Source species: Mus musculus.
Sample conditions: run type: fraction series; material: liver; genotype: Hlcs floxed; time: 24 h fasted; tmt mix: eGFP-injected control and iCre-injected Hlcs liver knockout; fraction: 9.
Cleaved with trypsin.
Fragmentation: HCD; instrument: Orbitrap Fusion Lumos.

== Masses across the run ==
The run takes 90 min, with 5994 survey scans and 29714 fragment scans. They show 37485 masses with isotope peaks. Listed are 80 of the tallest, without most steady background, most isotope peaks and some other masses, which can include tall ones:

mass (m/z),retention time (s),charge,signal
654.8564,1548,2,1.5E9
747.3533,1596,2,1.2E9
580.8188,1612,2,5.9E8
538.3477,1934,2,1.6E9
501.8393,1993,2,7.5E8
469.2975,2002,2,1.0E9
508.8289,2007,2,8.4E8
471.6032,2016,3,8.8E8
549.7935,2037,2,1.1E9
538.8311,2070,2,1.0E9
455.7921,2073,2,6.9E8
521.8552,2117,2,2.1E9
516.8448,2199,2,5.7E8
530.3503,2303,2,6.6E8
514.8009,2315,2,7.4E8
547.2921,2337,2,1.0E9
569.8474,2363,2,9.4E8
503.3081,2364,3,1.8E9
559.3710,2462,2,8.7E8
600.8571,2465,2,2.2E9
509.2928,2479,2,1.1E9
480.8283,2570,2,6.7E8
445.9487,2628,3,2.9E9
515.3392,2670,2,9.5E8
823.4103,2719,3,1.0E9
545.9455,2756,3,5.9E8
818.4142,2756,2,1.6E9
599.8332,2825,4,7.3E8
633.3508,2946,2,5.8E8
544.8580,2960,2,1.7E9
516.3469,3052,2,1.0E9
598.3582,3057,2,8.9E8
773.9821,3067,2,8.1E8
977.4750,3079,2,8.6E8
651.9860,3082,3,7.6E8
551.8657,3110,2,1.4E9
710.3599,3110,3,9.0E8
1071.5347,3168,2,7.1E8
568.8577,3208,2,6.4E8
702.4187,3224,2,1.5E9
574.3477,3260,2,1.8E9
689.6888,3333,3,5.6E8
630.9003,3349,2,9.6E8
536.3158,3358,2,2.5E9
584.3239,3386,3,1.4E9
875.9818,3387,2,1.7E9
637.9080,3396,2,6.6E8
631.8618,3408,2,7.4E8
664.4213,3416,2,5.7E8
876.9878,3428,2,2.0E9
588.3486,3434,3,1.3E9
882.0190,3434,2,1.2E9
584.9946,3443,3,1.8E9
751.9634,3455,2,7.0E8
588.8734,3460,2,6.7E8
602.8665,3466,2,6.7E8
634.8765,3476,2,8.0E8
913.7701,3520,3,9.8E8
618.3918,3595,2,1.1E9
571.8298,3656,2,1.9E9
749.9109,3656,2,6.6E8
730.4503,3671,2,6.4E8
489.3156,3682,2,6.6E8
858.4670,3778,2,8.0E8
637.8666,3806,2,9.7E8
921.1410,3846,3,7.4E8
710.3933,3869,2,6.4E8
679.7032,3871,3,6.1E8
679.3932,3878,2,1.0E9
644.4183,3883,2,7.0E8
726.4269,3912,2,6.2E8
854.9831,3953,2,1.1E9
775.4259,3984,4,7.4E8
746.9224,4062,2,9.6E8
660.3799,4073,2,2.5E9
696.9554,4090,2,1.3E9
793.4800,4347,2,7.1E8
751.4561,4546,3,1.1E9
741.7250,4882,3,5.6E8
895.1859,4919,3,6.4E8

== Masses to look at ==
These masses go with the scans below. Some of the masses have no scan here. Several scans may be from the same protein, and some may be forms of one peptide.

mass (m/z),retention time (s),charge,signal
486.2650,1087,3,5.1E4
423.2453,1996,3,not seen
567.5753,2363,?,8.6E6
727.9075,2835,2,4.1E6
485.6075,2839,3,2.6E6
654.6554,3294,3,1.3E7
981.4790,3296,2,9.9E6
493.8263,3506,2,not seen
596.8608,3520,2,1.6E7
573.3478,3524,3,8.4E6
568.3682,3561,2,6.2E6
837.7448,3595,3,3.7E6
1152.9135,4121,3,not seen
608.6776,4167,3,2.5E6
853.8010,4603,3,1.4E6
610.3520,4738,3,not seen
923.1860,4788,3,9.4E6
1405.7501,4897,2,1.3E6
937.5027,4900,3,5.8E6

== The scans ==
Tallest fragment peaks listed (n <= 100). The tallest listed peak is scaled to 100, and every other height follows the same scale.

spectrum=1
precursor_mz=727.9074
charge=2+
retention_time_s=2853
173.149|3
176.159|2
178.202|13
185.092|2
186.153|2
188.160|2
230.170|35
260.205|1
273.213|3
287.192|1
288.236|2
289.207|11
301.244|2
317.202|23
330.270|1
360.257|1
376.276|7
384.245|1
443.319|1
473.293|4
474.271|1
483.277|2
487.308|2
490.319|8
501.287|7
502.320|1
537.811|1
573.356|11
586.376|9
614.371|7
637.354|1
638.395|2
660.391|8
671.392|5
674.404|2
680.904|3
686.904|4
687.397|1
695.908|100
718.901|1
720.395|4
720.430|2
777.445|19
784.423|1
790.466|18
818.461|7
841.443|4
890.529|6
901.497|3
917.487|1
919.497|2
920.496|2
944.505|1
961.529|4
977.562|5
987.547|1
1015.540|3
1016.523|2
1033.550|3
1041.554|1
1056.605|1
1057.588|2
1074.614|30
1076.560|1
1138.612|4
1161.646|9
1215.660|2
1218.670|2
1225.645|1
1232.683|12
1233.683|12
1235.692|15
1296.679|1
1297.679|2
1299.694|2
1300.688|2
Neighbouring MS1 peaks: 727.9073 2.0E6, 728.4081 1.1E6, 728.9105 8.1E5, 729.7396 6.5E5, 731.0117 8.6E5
Putative IDs:
#1 (tmt)-SPSIGFM(ox)NK(tmt) [99%]
From: Ubiquitin-conjugating enzyme E2 H (Ube2h, P62257)
Peak annotations:
695.908 parent-CH4SO++
230.170 tag ion
1074.614 y8-CH4SO+
317.202 b1+
777.445 y5-CH4SO+
790.466 a6+
289.207 a1+
573.356 y3-CH4SO+
586.376 a4+
490.319 y2+
818.461 b6+
614.371 b4+
376.276 y1+
501.287 b3+
890.529 y6-CH4SO+
671.392 b5+
977.562 y7-CH4SO+
841.443 y5+
473.293 a3+
1138.612 y8+
1015.540 b8-CH4SO+
901.497 b7-CH4SO+
483.277 b3-H2O+
718.901 parent-H2O++
1041.554 y7+
637.354 y3+
784.423 y4+

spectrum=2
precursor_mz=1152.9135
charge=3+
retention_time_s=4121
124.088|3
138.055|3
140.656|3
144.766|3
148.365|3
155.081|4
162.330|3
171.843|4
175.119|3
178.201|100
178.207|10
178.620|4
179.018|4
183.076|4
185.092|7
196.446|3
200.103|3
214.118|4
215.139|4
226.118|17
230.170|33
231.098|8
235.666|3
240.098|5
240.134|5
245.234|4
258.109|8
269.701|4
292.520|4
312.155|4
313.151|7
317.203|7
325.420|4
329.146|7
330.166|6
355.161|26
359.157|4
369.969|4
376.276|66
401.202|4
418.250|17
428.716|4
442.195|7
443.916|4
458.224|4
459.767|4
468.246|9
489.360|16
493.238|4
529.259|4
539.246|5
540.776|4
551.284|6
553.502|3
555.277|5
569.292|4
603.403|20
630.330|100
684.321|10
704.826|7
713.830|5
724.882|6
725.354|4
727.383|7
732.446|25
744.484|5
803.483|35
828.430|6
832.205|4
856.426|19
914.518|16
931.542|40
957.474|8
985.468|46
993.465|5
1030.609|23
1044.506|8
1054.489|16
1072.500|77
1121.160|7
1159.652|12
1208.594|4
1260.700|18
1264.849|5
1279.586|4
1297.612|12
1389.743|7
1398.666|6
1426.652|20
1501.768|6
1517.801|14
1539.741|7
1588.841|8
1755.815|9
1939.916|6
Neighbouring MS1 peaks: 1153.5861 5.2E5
Putative IDs:
#1 (tmt)-STPDPEESPQELTDLAQETEVQAENIK(tmt) [99%]
From: Utrophin (Utrn, E9Q6R7)
Peak annotations:
630.330 b4+
1072.500 b8+
376.276 y1+
985.468 b7+
931.542 y6+
803.483 y5+
230.170 tag ion
355.161 PQE internal
732.446 y4+
1030.609 y7+
1426.652 b11+
603.403 y3+
856.426 b6+
1260.700 y9+
226.118 PQ internal
418.250 b2+
914.518 y6-NH3+
1054.489 b8-H2O+
489.360 y2+
1517.801 y11+
1297.612 b10+
1159.652 y8+
684.321 PQELTD internal
1755.815 b14+
468.246 PQEL internal
957.474 a7+
1588.841 y12+
231.098 ET internal
1044.506 a8+
258.109 QE internal
317.203 b1+
1389.743 y10+
313.151 SPQ internal
442.195 ESPQ internal
329.146 AQE internal
727.383 b5+
185.092 SP internal
1539.741 b12+
828.430 a6+
330.166 LTD internal
1398.666 a11+
240.098 QE-H2O internal
401.202 TDLA internal
312.155 LTD-H2O internal
359.157 QET internal
215.139 LT internal
569.292 PQELT internal
458.224 TEVQ internal
200.103 AQ internal

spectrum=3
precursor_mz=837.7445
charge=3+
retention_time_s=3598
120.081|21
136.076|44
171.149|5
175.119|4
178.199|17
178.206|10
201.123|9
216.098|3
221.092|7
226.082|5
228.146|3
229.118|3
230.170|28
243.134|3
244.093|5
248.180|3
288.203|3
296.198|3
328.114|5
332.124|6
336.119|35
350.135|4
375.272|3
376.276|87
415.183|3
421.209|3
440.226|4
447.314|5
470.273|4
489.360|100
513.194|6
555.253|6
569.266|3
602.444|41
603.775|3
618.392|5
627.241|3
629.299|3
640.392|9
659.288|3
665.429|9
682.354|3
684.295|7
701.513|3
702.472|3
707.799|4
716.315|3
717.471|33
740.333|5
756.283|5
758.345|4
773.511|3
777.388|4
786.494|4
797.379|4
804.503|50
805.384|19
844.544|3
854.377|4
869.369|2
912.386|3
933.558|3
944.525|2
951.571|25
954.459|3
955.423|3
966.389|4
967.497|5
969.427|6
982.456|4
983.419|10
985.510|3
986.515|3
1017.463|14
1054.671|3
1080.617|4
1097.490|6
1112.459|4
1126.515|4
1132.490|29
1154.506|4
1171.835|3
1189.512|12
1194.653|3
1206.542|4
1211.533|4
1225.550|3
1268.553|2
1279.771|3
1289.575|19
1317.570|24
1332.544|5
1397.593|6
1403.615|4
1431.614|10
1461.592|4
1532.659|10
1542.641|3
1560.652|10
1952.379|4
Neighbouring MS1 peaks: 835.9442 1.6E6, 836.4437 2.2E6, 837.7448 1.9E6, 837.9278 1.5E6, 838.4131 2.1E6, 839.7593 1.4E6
Putative IDs:
#1 YGDLEARPDDGQNEFSDIIK(tmt) [99%]
From: Utrophin (Utrn, E9Q6R7)
Peak annotations:
489.360 y2+
376.276 y1+
804.503 y5+
136.076 Y immonium
602.444 y3+
336.119 b3+
717.471 y4+
1132.490 b10+
230.170 tag ion
951.571 y6+
1317.570 b12+
120.081 F immonium
1289.575 a12+
805.384 b7+
1017.463 b9+
1189.512 b11+
1532.659 a14+
1431.614 b13+
1560.652 b14+
201.123 DL-CO internal
221.092 b2+
513.194 PDDGQ internal
332.124 FSD-H2O internal
328.114 PDD internal
967.497 y15++
226.082 NE-H2O internal
244.093 NE internal
350.135 FSD internal
777.388 a7+
786.494 y5-H2O+
1080.617 y7+
707.799 b13-NH3++
440.226 ARPD internal
470.273 LEAR internal
1403.615 a13+
229.118 DL internal
243.134 LE internal
1194.653 y8+
659.288 b12++
716.315 b13++
933.558 y6-H2O+
415.183 GDLE internal
1542.641 b14-H2O+
627.241 PDDGQN internal
228.146 AR internal
216.098 NE-CO internal

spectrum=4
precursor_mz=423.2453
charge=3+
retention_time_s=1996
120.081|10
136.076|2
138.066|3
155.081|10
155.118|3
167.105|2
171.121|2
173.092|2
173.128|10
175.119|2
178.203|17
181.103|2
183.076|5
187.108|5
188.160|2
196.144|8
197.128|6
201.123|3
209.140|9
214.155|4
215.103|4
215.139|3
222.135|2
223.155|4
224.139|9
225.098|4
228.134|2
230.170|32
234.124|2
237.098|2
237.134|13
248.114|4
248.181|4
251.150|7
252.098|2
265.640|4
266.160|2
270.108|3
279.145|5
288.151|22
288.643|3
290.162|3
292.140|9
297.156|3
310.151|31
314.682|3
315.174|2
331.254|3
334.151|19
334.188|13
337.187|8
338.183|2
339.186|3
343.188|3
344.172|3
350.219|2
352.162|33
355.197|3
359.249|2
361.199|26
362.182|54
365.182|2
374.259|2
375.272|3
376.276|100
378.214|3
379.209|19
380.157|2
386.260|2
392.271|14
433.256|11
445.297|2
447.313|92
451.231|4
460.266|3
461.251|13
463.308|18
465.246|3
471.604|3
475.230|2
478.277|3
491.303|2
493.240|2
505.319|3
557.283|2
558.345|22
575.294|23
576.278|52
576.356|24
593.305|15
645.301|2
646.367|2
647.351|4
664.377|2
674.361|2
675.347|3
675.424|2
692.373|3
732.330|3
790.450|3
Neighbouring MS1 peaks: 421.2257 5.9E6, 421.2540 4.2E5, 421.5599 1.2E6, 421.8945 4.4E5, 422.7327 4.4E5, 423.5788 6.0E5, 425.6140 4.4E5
Putative IDs:
#1 QIHVDVEAK(tmt) [99%]
From: Utrophin (Utrn, E9Q6R7)
Peak annotations:
376.276 y1+
447.313 y2+
362.182 b3-NH3+
576.278 b5-NH3+
352.162 HVD internal
230.170 tag ion
361.199 b3-H2O+
576.356 y3+
575.294 b5-H2O+
558.345 y3-H2O+
288.151 b5-H2O++
379.209 b3+
593.305 b5+
461.251 b4-NH3+
237.134 HV internal
209.140 HV-CO internal
224.139 b2-H2O+
251.150 IH internal
187.108 VD-CO internal
214.155 a2+
223.155 IH-CO internal
451.231 HVDV internal
215.103 VD internal
692.373 b6+
460.266 b4-H2O+
790.450 y5+
465.246 IHVD internal
675.347 b6-NH3+
297.156 b5++
478.277 b4+
288.643 b5-NH3++
674.361 b6-H2O+
359.249 y1-NH3+
675.424 y4+
664.377 a6+
350.219 IHV internal
181.103 b3-H2O++

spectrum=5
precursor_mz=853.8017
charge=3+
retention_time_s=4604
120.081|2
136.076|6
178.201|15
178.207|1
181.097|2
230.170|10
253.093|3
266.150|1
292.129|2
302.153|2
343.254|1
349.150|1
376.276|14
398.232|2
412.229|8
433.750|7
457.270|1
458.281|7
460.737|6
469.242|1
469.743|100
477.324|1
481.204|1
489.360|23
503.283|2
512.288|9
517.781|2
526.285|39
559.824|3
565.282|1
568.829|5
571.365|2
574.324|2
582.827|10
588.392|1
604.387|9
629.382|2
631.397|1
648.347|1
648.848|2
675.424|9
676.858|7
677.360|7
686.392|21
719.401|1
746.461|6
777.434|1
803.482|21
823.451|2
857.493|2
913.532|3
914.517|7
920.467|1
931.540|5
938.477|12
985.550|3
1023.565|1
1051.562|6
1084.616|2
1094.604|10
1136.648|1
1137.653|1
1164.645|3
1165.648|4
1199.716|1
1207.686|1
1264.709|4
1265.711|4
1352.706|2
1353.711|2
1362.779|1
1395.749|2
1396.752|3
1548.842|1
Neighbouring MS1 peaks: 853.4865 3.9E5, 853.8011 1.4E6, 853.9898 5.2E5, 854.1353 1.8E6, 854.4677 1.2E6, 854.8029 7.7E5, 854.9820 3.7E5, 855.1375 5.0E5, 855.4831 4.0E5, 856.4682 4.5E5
Putative IDs:
#1 (tmt)-IDLDHDLIMGIYQGAADLK(tmt) [99%]
From: E3 ubiquitin/ISG15 ligase TRIM25 (Trim25, Q61510)
Peak annotations:
469.743 b6++
526.285 b7++
489.360 y2+
686.392 b4+
803.482 y6+
376.276 y1+
938.477 b6+
230.170 tag ion
582.827 b8++
1094.604 y8+
604.387 y3+
675.424 y4+
412.229 b5++
914.517 y7-NH3+
677.360 b10++ 13C
676.858 b10++
458.281 b2+
1051.562 b7+
460.737 b6-H2O++
746.461 y5+
136.076 Y immonium
931.540 y7+
1165.648 b8+ 13C
1265.711 y10+ 13C
1264.709 y10+
253.093 DH internal
1164.645 b8+
913.532 y7-H2O+
1396.752 y11+ 13C
823.451 b5+
1395.749 y11+
1353.711 b10+ 13C
1352.706 b10+
292.129 YQ internal
571.365 b3+
302.153 IMG internal
1137.653 a8+ 13C
1023.565 a7+
920.467 b6-H2O+
481.204 DLDH internal
343.254 b1+
349.150 YQG internal
648.347 b9++
1207.686 y9+
1136.648 a8+
457.270 y7-H2O++

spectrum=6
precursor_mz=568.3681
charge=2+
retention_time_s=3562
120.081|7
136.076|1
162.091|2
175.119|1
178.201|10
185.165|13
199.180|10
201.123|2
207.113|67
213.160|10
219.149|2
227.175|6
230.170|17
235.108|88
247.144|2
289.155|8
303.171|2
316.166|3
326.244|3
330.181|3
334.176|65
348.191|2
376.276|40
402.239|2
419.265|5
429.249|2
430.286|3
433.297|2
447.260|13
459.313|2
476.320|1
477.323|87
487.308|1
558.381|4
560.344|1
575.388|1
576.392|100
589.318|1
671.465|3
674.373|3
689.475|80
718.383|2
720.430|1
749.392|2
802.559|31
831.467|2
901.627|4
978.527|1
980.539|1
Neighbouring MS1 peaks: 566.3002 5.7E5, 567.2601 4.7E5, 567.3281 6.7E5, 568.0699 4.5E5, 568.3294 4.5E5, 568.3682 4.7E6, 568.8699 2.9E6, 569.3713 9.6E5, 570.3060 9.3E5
Putative IDs:
#1 SFVIIVTK(tmt) [99%]
From: Phosphopantothenate--cysteine ligase (Ppcs, Q8VDG5)
Peak annotations:
576.392 y3+
235.108 b2+
477.323 y2+
689.475 y4+
207.113 a2+
334.176 b3+
376.276 y1+
802.559 y5+
230.170 tag ion
185.165 VI-CO internal
447.260 b4+
213.160 VI internal
199.180 II-CO internal
120.081 F immonium
227.175 II internal
419.265 a4+
901.627 y6+
558.381 y3-H2O+
316.166 b3-H2O+
671.465 y4-H2O+
326.244 VII internal
429.249 b4-H2O+
201.123 VT internal
247.144 FV internal
219.149 FV-CO internal
459.313 y2-H2O+
560.344 b5+

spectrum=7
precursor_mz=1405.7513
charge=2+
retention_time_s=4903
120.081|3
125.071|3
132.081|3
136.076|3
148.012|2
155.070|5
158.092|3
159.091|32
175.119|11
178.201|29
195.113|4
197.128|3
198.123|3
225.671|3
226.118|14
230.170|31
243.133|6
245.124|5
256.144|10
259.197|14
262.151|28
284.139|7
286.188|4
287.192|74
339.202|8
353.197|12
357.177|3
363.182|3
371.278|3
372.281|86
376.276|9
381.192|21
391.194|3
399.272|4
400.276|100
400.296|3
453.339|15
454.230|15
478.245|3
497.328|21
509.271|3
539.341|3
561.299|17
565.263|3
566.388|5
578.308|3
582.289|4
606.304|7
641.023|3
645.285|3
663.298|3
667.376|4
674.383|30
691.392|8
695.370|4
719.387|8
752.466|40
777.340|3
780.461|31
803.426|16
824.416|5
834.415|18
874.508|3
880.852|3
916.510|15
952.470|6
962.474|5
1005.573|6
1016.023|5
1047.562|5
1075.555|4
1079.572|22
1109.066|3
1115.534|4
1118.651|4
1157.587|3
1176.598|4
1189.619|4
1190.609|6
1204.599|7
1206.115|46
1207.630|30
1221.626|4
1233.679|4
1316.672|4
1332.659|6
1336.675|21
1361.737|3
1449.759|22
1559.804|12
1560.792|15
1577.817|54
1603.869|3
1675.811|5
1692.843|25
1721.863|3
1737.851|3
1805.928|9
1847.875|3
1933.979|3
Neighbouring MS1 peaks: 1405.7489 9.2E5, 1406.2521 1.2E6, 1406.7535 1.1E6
Putative IDs:
#1 (tmt)-GLPPWPQLN(deam)QLEQYLEIGLESR [99%]
From: Carboxylesterase 3B (Ces3b, Q8VCU1)
Peak annotations:
400.276 b2+
372.281 a2+
287.192 b1+
1577.817 y13+
1206.115 y20++
752.466 a5+
159.091 W immonium
230.170 tag ion
780.461 b5+
674.383 y6+
1207.630 y10+
262.151 y2+
1692.843 y14+
1449.759 y12+
1079.572 y9+
497.328 b3+
1336.675 y11+
381.192 PPW internal
561.299 y5+
803.426 y7+
1560.792 y13-NH3+
454.230 PQLN(deam) internal
916.510 y8+
226.118 PQ internal
259.197 a1+
1559.804 y13-H2O+
175.119 y1+
256.144 PW-CO internal
1805.928 y15+
719.387 PPWPQL internal
339.202 PQL internal
606.304 PPWPQ internal
284.139 PW internal
1005.573 b7+
1190.609 y10-NH3+
243.133 LE internal
1016.023 y17++
1675.811 y14-NH3+
245.124 y2-NH3+
1233.679 b9+
1189.619 y10-H2O+
195.113 PP internal
582.289 PQLN(deam)Q internal
695.370 PQLN(deam)QL internal
1118.651 b8+
1361.737 b10+
357.177 QLN(deam) internal
1933.979 y16+
1157.587 y19++
1603.869 b12+
158.092 y1-NH3+
478.245 PPWP internal
1109.066 y18++
391.194 y3+
136.076 Y immonium
198.123 PQ-CO internal

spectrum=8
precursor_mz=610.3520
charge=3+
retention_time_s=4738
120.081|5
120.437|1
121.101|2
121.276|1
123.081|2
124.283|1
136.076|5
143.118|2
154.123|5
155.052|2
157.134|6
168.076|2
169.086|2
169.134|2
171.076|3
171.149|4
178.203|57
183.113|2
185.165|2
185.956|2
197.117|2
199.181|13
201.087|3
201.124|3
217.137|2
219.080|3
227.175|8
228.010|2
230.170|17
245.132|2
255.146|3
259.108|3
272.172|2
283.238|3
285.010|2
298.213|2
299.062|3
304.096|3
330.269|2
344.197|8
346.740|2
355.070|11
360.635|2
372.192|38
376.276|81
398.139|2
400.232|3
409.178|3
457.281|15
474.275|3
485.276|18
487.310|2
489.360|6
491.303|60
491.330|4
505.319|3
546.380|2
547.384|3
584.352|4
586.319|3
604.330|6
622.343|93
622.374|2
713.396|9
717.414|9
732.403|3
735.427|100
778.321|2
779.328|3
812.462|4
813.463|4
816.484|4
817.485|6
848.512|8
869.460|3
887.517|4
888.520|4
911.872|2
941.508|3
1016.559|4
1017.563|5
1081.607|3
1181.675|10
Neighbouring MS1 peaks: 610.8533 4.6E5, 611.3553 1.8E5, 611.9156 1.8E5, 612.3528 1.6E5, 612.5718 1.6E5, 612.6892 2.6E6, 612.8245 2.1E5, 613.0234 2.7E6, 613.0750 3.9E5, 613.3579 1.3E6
Putative IDs:
#1 (tmt)-WSTLVAEVEALQPR selected as M+1 [85%]
#2 something else [15%]
From: Utrophin (Utrn, E9Q6R7)
Peak annotations:
485.276 b2-H2O+
230.170 tag ion
717.414 b4+
713.396 y6+
817.485 b5+ 13C
604.330 b3+
1017.563 b7+ 13C
584.352 y5+
813.463 y7+ 13C
1016.559 b7+
888.520 b6+ 13C
887.517 b6+
816.484 b5+
812.462 y7+
255.146 y2-NH3+
586.319 b3-H2O+
941.508 y8+
400.232 y3+
272.172 y2+

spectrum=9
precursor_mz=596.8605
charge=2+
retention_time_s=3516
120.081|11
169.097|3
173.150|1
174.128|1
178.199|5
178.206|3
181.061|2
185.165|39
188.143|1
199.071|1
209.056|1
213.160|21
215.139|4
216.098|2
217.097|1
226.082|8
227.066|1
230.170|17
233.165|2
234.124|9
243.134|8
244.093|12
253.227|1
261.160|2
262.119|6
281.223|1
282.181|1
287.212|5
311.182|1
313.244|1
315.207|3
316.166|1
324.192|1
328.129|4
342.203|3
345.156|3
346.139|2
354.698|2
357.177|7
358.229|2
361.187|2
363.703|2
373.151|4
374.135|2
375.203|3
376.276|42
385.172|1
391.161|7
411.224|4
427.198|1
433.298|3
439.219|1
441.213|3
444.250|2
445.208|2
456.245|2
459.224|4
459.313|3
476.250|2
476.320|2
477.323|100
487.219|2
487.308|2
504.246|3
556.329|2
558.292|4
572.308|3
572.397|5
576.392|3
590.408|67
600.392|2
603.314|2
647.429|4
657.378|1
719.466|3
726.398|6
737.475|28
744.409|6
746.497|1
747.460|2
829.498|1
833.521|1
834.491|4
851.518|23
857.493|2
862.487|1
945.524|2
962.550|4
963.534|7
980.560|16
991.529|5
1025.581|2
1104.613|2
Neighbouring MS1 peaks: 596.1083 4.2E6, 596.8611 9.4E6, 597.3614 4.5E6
Putative IDs:
#1 VLENFLTK(tmt) [99%]
From: E3 ubiquitin/ISG15 ligase TRIM25 (Trim25, Q61510)
Peak annotations:
477.323 y2+
590.408 y3+
376.276 y1+
185.165 a2+
737.475 y4+
851.518 y5+
213.160 b2+
230.170 tag ion
980.560 y6+
244.093 EN internal
120.081 F immonium
234.124 NF-CO internal
243.134 LE internal
226.082 EN-H2O internal
391.161 ENF internal
357.177 LEN internal
963.534 y6-NH3+
262.119 NF internal
572.397 y3-H2O+
215.139 LT internal
834.491 y5-NH3+
373.151 ENF-H2O internal
962.550 y6-H2O+
375.203 NFL internal
504.246 LENF internal
342.203 b3+
459.313 y2-H2O+
719.466 y4-H2O+
233.165 FL-CO internal
476.250 NFLT internal
603.314 b5+
216.098 EN-CO internal
456.245 b4+
261.160 FL internal
324.192 b3-H2O+
439.219 b4-NH3+

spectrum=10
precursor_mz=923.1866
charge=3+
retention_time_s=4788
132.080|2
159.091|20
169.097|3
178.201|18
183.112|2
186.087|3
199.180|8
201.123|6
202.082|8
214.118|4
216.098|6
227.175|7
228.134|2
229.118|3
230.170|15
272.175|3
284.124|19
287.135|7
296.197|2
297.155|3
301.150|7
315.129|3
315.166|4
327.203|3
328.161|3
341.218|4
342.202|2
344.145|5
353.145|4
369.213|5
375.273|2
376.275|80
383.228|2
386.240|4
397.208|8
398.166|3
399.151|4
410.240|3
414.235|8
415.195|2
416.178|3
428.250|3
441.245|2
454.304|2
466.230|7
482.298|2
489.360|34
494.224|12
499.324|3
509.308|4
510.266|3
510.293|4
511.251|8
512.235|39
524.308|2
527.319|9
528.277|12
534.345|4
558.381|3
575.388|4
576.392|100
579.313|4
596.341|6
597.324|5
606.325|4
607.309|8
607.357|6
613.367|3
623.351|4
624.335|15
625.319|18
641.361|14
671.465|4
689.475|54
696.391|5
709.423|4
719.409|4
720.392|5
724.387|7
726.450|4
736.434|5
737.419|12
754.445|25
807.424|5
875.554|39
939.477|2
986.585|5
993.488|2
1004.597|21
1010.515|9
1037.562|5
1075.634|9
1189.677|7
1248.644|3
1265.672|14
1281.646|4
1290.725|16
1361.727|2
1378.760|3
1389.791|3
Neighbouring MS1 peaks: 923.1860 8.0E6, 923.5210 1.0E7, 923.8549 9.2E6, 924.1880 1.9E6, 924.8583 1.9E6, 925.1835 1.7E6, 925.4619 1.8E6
Putative IDs:
#1 ILSNVNLPADLDLVTNAEWLSIK(tmt) [99%]
From: N-acetylglutamate synthase, mitochondrial (Nags, Q8R4H7)
Peak annotations:
576.392 y3+
376.275 y1+
689.475 y4+
875.554 y5+
512.235 PADLD internal
489.360 y2+
754.445 b7+
1004.597 y6+
159.091 W immonium
284.124 PAD internal
625.319 PADLDL internal
1290.725 y9+
230.170 tag ion
624.335 b6-NH3+
1265.672 b12+
641.361 b6+
737.419 b7-NH3+
1075.634 y7+
527.319 b5+
202.082 SN internal
414.235 LSNV internal
397.208 LPAD internal
199.180 a2+
301.150 SNV internal
1189.677 y8+
227.175 b2+
287.135 TNA internal
201.123 LS internal
216.098 TN internal
1037.562 b10+
986.585 y6-H2O+
344.145 DLD internal
736.434 b7-H2O+
510.293 b5-NH3+
214.118 NV internal
315.166 LSN internal
671.465 y4-H2O+
509.308 b5-H2O+
623.351 b6-H2O+
726.450 a7+
186.087 NA internal
499.324 a5+
613.367 a6+
315.129 NAE internal
558.381 y3-H2O+
229.118 DL internal
428.250 b4+
297.155 LSN-H2O internal
1248.644 b12-NH3+
328.161 NVN internal
416.178 TNAE internal
410.240 b4-H2O+
169.097 PA internal
1389.791 y10+
327.203 VNL internal
1378.760 b13+
228.134 NL internal
1361.727 b13-NH3+
183.112 LS-H2O internal
441.245 NVNL internal
342.202 LDL internal
415.195 SNVN internal
296.197 b3-H2O+

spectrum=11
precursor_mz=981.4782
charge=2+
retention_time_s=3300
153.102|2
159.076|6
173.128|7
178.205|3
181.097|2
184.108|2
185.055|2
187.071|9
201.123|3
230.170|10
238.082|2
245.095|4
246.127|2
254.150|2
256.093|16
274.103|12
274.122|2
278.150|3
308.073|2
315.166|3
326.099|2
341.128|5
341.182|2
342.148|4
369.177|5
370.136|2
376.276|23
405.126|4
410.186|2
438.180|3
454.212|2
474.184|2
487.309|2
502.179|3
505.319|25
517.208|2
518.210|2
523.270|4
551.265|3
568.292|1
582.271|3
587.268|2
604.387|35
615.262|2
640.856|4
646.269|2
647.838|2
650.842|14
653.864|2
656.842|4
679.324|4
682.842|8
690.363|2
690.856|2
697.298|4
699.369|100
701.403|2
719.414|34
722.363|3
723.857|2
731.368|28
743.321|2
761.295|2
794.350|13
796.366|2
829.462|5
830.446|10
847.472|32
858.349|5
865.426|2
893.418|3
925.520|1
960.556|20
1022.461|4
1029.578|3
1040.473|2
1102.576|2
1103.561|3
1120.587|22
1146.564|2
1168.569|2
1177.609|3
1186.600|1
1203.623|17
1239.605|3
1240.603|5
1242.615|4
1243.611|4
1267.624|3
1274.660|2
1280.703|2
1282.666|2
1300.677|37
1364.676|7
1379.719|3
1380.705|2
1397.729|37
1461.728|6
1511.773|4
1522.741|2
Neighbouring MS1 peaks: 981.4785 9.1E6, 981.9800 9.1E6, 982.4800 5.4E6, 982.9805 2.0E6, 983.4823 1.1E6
Putative IDs:
#1 DASINPPM(ox)C(cam)LQDVEK(tmt) [99%]
From: Carboxylesterase 3B (Ces3b, Q8VCU1)
Peak annotations:
699.369 y10-CH4SO++
1300.677 y9-CH4SO+
1397.729 y10-CH4SO+
604.387 y3+
719.414 y4+
847.472 y5+
731.368 y10++
505.319 y2+
376.276 y1+
1120.587 y7+
960.556 y6+
1203.623 y8-CH4SO+
256.093 b3-H2O+
650.842 y9-CH4SO++
274.103 b3+
230.170 tag ion
830.446 y5-NH3+
187.071 b2+
682.842 y9++
173.128 SI-CO internal
1364.676 y9+
159.076 a2+
1461.728 y10+
369.177 b4-H2O+
829.462 y5-H2O+
245.095 PM(ox) internal
405.126 PM(ox)C(cam) internal
1511.773 y11-CH4SO+
342.148 PPM(ox) internal
1103.561 y7-NH3+
502.179 PPM(ox)C(cam) internal
201.123 SI internal
1267.624 y8+
722.363 y10-H2O++
315.166 SIN internal
487.309 y2-H2O+
743.321 PPM(ox)C(cam)LQ internal
761.295 PM(ox)C(cam)LQD internal
518.210 PM(ox)C(cam)L internal
1102.576 y7-H2O+
308.073 M(ox)C(cam) internal
517.208 C(cam)LQD internal
246.127 C(cam)L-CO internal
701.403 y4-H2O+
274.122 C(cam)L internal
615.262 PPM(ox)C(cam)L internal
646.269 PM(ox)C(cam)LQ internal

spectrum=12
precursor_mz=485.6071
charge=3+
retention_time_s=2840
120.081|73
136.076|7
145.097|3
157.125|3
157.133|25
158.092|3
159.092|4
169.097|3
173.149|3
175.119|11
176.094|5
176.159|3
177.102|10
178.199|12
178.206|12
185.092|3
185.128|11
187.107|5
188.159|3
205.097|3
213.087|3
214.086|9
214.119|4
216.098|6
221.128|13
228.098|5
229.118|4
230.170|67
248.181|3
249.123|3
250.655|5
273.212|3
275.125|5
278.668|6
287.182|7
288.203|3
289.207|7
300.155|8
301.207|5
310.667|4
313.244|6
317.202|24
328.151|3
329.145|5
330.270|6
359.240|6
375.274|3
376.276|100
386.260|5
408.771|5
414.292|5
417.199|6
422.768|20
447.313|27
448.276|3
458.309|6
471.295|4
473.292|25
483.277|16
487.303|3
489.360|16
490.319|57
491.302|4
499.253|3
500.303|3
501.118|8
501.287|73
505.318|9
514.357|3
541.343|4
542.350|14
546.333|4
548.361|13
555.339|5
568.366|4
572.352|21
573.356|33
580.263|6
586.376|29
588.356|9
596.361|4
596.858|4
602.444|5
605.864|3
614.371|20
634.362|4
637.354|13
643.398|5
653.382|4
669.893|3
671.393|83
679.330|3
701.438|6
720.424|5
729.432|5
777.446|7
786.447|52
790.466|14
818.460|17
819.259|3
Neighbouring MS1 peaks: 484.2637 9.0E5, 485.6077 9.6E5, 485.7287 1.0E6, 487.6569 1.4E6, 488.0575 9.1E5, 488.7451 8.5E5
The same neutral mass as scan 1, in a different charge state and at about the same time. Shared peaks include that scan's b1+, b3+, b4+, b5+, b6+, y1+, y2+ and y3+.
Putative IDs:
#1 (tmt)-SPSIGFM(ox)NK(tmt) [99%]
From: Ubiquitin-conjugating enzyme E2 H (Ube2h, P62257)
Peak annotations:
376.276 y1+
671.393 b5+
501.287 b3+
120.081 F immonium
230.170 tag ion
490.319 y2+
573.356 y3-CH4SO+
586.376 a4+
473.292 a3+
317.202 b1+
614.371 b4+
818.460 b6+
483.277 b3-H2O+
790.466 a6+
637.354 y3+
177.102 GF-CO internal
289.207 a1+
777.446 y5-CH4SO+
720.424 y4-CH4SO+
643.398 a5+
386.260 a2+
310.667 y3-NH3++
653.382 b5-H2O+
596.361 b4-H2O+
205.097 GF internal
185.092 PS internal

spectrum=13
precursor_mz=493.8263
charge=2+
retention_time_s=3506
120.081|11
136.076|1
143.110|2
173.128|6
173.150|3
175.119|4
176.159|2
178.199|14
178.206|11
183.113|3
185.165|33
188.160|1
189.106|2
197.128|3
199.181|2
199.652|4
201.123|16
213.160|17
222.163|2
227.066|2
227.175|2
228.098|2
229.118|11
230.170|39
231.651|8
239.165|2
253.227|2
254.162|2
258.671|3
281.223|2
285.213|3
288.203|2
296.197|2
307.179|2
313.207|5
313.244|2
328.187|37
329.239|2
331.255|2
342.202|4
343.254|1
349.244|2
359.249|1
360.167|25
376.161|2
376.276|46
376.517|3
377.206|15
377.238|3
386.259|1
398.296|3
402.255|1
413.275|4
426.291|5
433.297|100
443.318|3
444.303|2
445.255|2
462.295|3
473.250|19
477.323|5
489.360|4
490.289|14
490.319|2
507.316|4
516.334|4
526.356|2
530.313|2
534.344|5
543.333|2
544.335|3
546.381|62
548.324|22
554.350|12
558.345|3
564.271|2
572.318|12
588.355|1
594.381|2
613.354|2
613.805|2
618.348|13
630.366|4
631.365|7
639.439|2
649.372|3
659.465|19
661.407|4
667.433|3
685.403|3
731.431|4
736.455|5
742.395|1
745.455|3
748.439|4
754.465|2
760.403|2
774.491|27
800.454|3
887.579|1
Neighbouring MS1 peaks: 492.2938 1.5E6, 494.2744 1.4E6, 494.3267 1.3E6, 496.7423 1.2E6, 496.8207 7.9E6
Putative IDs:
#1 VLDILGK(tmt) [99%]
From: Nicotinamide phosphoribosyltransferase (Nampt, Q99KQ4)
Peak annotations:
433.297 y2+
546.381 y3+
376.276 y1+
230.170 tag ion
328.187 b3+
185.165 a2+
774.491 y5+
659.465 y4+
213.160 b2+
201.123 LD-CO internal
554.350 b5+
229.118 LD internal
342.202 LDI internal
199.181 IL-CO internal
227.175 IL internal
359.249 y1-NH3+
887.579 y6+

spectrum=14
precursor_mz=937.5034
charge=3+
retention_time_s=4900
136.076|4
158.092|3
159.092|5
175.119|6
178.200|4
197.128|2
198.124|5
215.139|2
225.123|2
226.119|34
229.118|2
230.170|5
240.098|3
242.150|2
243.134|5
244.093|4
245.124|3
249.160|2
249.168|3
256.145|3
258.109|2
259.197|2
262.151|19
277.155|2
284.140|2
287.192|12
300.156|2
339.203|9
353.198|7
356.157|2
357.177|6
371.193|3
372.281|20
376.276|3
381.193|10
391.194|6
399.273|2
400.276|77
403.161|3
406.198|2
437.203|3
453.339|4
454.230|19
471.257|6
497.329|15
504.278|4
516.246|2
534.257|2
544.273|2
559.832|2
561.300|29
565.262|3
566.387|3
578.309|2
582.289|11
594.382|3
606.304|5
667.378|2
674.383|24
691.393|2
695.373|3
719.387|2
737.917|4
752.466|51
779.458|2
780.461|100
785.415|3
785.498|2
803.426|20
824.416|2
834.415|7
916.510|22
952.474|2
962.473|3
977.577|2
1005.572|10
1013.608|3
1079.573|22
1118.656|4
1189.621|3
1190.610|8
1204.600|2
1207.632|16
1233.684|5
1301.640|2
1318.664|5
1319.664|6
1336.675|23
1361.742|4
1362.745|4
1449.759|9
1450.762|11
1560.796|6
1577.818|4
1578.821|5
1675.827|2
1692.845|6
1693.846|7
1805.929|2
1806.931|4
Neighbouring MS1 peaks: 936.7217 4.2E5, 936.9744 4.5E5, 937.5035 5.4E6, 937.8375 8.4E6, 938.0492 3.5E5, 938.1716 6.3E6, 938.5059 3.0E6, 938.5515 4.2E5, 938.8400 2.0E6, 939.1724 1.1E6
Same neutral mass as scan 7, at another charge and at about the same time. Recurring here: that scan's y8+, y9+, y10+, y11+, y12+, y13+, y14+ and y15+.
Putative IDs:
#1 (tmt)-GLPPWPQLN(deam)QLEQYLEIGLESR [99%]
From: Carboxylesterase 3B (Ces3b, Q8VCU1)
Peak annotations:
780.461 b5+
400.276 b2+
752.466 a5+
226.119 PQ internal
561.300 y5+
674.383 y6+
1336.675 y11+
916.510 y8+
1079.573 y9+
803.426 y7+
372.281 a2+
262.151 y2+
454.230 PQLN(deam) internal
1207.632 y10+
497.329 b3+
287.192 b1+
582.289 PQLN(deam)Q internal
1450.762 y12+ 13C
1005.572 b7+
381.193 PPW internal
1449.759 y12+
339.203 PQL internal
1190.610 y10-NH3+
1693.846 y14+ 13C
357.177 QLN(deam) internal
175.119 y1+
1692.845 y14+
1560.796 y13-NH3+
391.194 y3+
1319.664 y11-H2O+ 13C
159.092 W immonium
1233.684 b9+
243.134 LE internal
1318.664 y11-H2O+
198.124 PQ-CO internal
606.304 PPWPQ internal
230.170 tag ion
1578.821 y13+ 13C
244.093 N(deam)Q internal
504.278 y4+
1806.931 y15+ 13C
1577.818 y13+
136.076 Y immonium
1118.656 b8+
1362.745 b10+ 13C
1361.742 b10+
256.145 PW-CO internal
695.373 PQLN(deam)QL internal
1189.621 y10-H2O+
371.193 QLE internal
785.415 y7-H2O+
245.124 y2-NH3+
566.387 a4+
240.098 EQ-H2O internal
158.092 y1-NH3+
594.382 b4+
1805.929 y15+
719.387 PPWPQL internal
300.156 EIG internal
977.577 a7+
215.139 LE-CO internal
242.150 QL internal
258.109 EQ internal
249.160 YL-CO internal
544.273 y5-NH3+
225.123 LE-H2O internal
406.198 YLE internal
284.140 PW internal
259.197 a1+
534.257 LEQY internal
1675.827 y14-NH3+
277.155 YL internal
229.118 LN(deam) internal

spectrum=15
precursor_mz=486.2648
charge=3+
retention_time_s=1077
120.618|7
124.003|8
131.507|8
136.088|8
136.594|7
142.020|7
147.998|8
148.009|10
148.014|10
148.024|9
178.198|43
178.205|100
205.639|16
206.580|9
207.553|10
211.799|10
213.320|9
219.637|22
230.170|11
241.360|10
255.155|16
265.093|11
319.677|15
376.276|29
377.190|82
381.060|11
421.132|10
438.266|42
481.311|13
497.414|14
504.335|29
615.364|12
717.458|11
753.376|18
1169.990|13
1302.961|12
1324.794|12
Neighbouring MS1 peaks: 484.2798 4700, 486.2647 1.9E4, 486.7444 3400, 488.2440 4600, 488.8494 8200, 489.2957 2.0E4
Putative IDs:
#1 (tmt)-AHAEDAEGAK(tmt) [99%]
From: N-acetylglutamate synthase, mitochondrial (Nags, Q8R4H7)
Peak annotations:
377.190 b5++
438.266 b2+
504.335 y3+
376.276 y1+
219.637 b2++
753.376 b5+
255.155 b3++
319.677 b4++
481.311 a3+
615.364 y4-H2O+
230.170 tag ion

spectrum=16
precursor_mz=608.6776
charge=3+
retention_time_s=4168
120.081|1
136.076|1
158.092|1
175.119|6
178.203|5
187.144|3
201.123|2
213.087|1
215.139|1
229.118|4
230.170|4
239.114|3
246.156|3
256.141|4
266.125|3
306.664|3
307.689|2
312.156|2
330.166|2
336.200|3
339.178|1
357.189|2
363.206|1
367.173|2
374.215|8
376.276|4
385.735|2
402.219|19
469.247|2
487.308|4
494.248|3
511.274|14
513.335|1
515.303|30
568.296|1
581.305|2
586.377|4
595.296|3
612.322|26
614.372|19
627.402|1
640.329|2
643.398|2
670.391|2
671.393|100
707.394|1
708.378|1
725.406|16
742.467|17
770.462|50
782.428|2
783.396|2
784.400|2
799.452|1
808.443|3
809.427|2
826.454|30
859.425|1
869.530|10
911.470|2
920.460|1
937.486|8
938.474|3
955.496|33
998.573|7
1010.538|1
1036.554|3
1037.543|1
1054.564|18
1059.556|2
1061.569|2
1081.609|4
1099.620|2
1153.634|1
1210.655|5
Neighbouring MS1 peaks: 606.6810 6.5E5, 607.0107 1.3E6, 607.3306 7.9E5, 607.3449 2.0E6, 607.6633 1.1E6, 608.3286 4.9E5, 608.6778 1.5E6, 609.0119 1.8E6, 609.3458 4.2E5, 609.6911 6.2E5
Putative IDs:
#1 (tmt)-GDLVGVVETLTHQAR [99%]
From: Patatin-like phospholipase domain-containing protein 7 (Pnpla7, A2AJ88)
Peak annotations:
671.393 b5+
770.462 b6+
955.496 y8+
515.303 b3+
826.454 y7+
612.322 y5+
614.372 b4+
402.219 b2+
1054.564 y9+
742.467 a6+
725.406 y6+
511.274 y4+
869.530 b7+
937.486 y8-H2O+
374.215 y3+
998.573 b8+
175.119 y1+
1210.655 y11+
586.377 a4+
1081.609 b9-H2O+
487.308 a3+
229.118 DL internal
256.141 y4++
230.170 tag ion
1036.554 y9-H2O+
239.114 TH internal
306.664 y5++
246.156 y2+
595.296 y5-NH3+
266.125 HQ internal
808.443 y7-H2O+
494.248 y4-NH3+
187.144 TL-CO internal
938.474 y8-NH3+
809.427 y7-NH3+
1099.620 b9+
201.123 DL-CO internal
312.156 VET-H2O internal
469.247 y8-H2O++
367.173 THQ internal
643.398 a5+
357.189 y3-NH3+
330.166 VET internal
1037.543 y9-NH3+
215.139 TL internal
708.378 y6-NH3+
707.394 y6-H2O+
158.092 y1-NH3+
363.206 y6++
1153.634 y10+

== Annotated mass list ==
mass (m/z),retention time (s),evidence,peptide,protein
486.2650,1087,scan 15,(tmt)-AHAEDAEGAK(tmt),Nags
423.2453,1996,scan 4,QIHVDVEAK(tmt),Utrn
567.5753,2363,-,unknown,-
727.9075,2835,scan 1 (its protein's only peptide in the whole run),(tmt)-SPSIGFM(ox)NK(tmt),Ube2h (rests on one peptide)
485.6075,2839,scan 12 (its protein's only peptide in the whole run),(tmt)-SPSIGFM(ox)NK(tmt),Ube2h (rests on one peptide)
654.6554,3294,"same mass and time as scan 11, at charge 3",DASINPPM(ox)C(cam)LQDVEK(tmt),Ces3b
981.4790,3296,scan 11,DASINPPM(ox)C(cam)LQDVEK(tmt),Ces3b
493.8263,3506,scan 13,VLDILGK(tmt),Nampt
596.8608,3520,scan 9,VLENFLTK(tmt),Trim25
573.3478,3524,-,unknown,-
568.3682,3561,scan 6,SFVIIVTK(tmt),Ppcs
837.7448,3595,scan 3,YGDLEARPDDGQNEFSDIIK(tmt),Utrn
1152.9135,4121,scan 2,(tmt)-STPDPEESPQELTDLAQETEVQAENIK(tmt),Utrn
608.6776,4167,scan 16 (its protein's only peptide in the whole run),(tmt)-GDLVGVVETLTHQAR,Pnpla7 (rests on one peptide)
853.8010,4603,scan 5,(tmt)-IDLDHDLIMGIYQGAADLK(tmt),Trim25
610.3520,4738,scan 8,(tmt)-WSTLVAEVEALQPR selected as M+1,Utrn
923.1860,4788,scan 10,ILSNVNLPADLDLVTNAEWLSIK(tmt),Nags
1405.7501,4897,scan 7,(tmt)-GLPPWPQLN(deam)QLEQYLEIGLESR,Ces3b
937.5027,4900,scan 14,(tmt)-GLPPWPQLN(deam)QLEQYLEIGLESR,Ces3b

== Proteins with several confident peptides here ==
- Scans 2, 3, 4 and 8: 4 peptides of Utrophin (Utrn, E9Q6R7). These scans cover residues 4-23, 681-689, 2065-2078 and 2111-2137 of its 3430 residues.
- Scans 5 and 9: 2 peptides of E3 ubiquitin/ISG15 ligase TRIM25 (Trim25, Q61510). These scans cover residues 326-344 and 445-452 of its 634 residues.
- Scans 7, 11 and 14: 2 peptides of Carboxylesterase 3B (Ces3b, Q8VCU1). These scans cover residues 92-106 and 513-534 of its 571 residues.
- Scans 10 and 15: 2 peptides of N-acetylglutamate synthase, mitochondrial (Nags, Q8R4H7). These scans cover residues 54-63 and 299-321 of its 527 residues.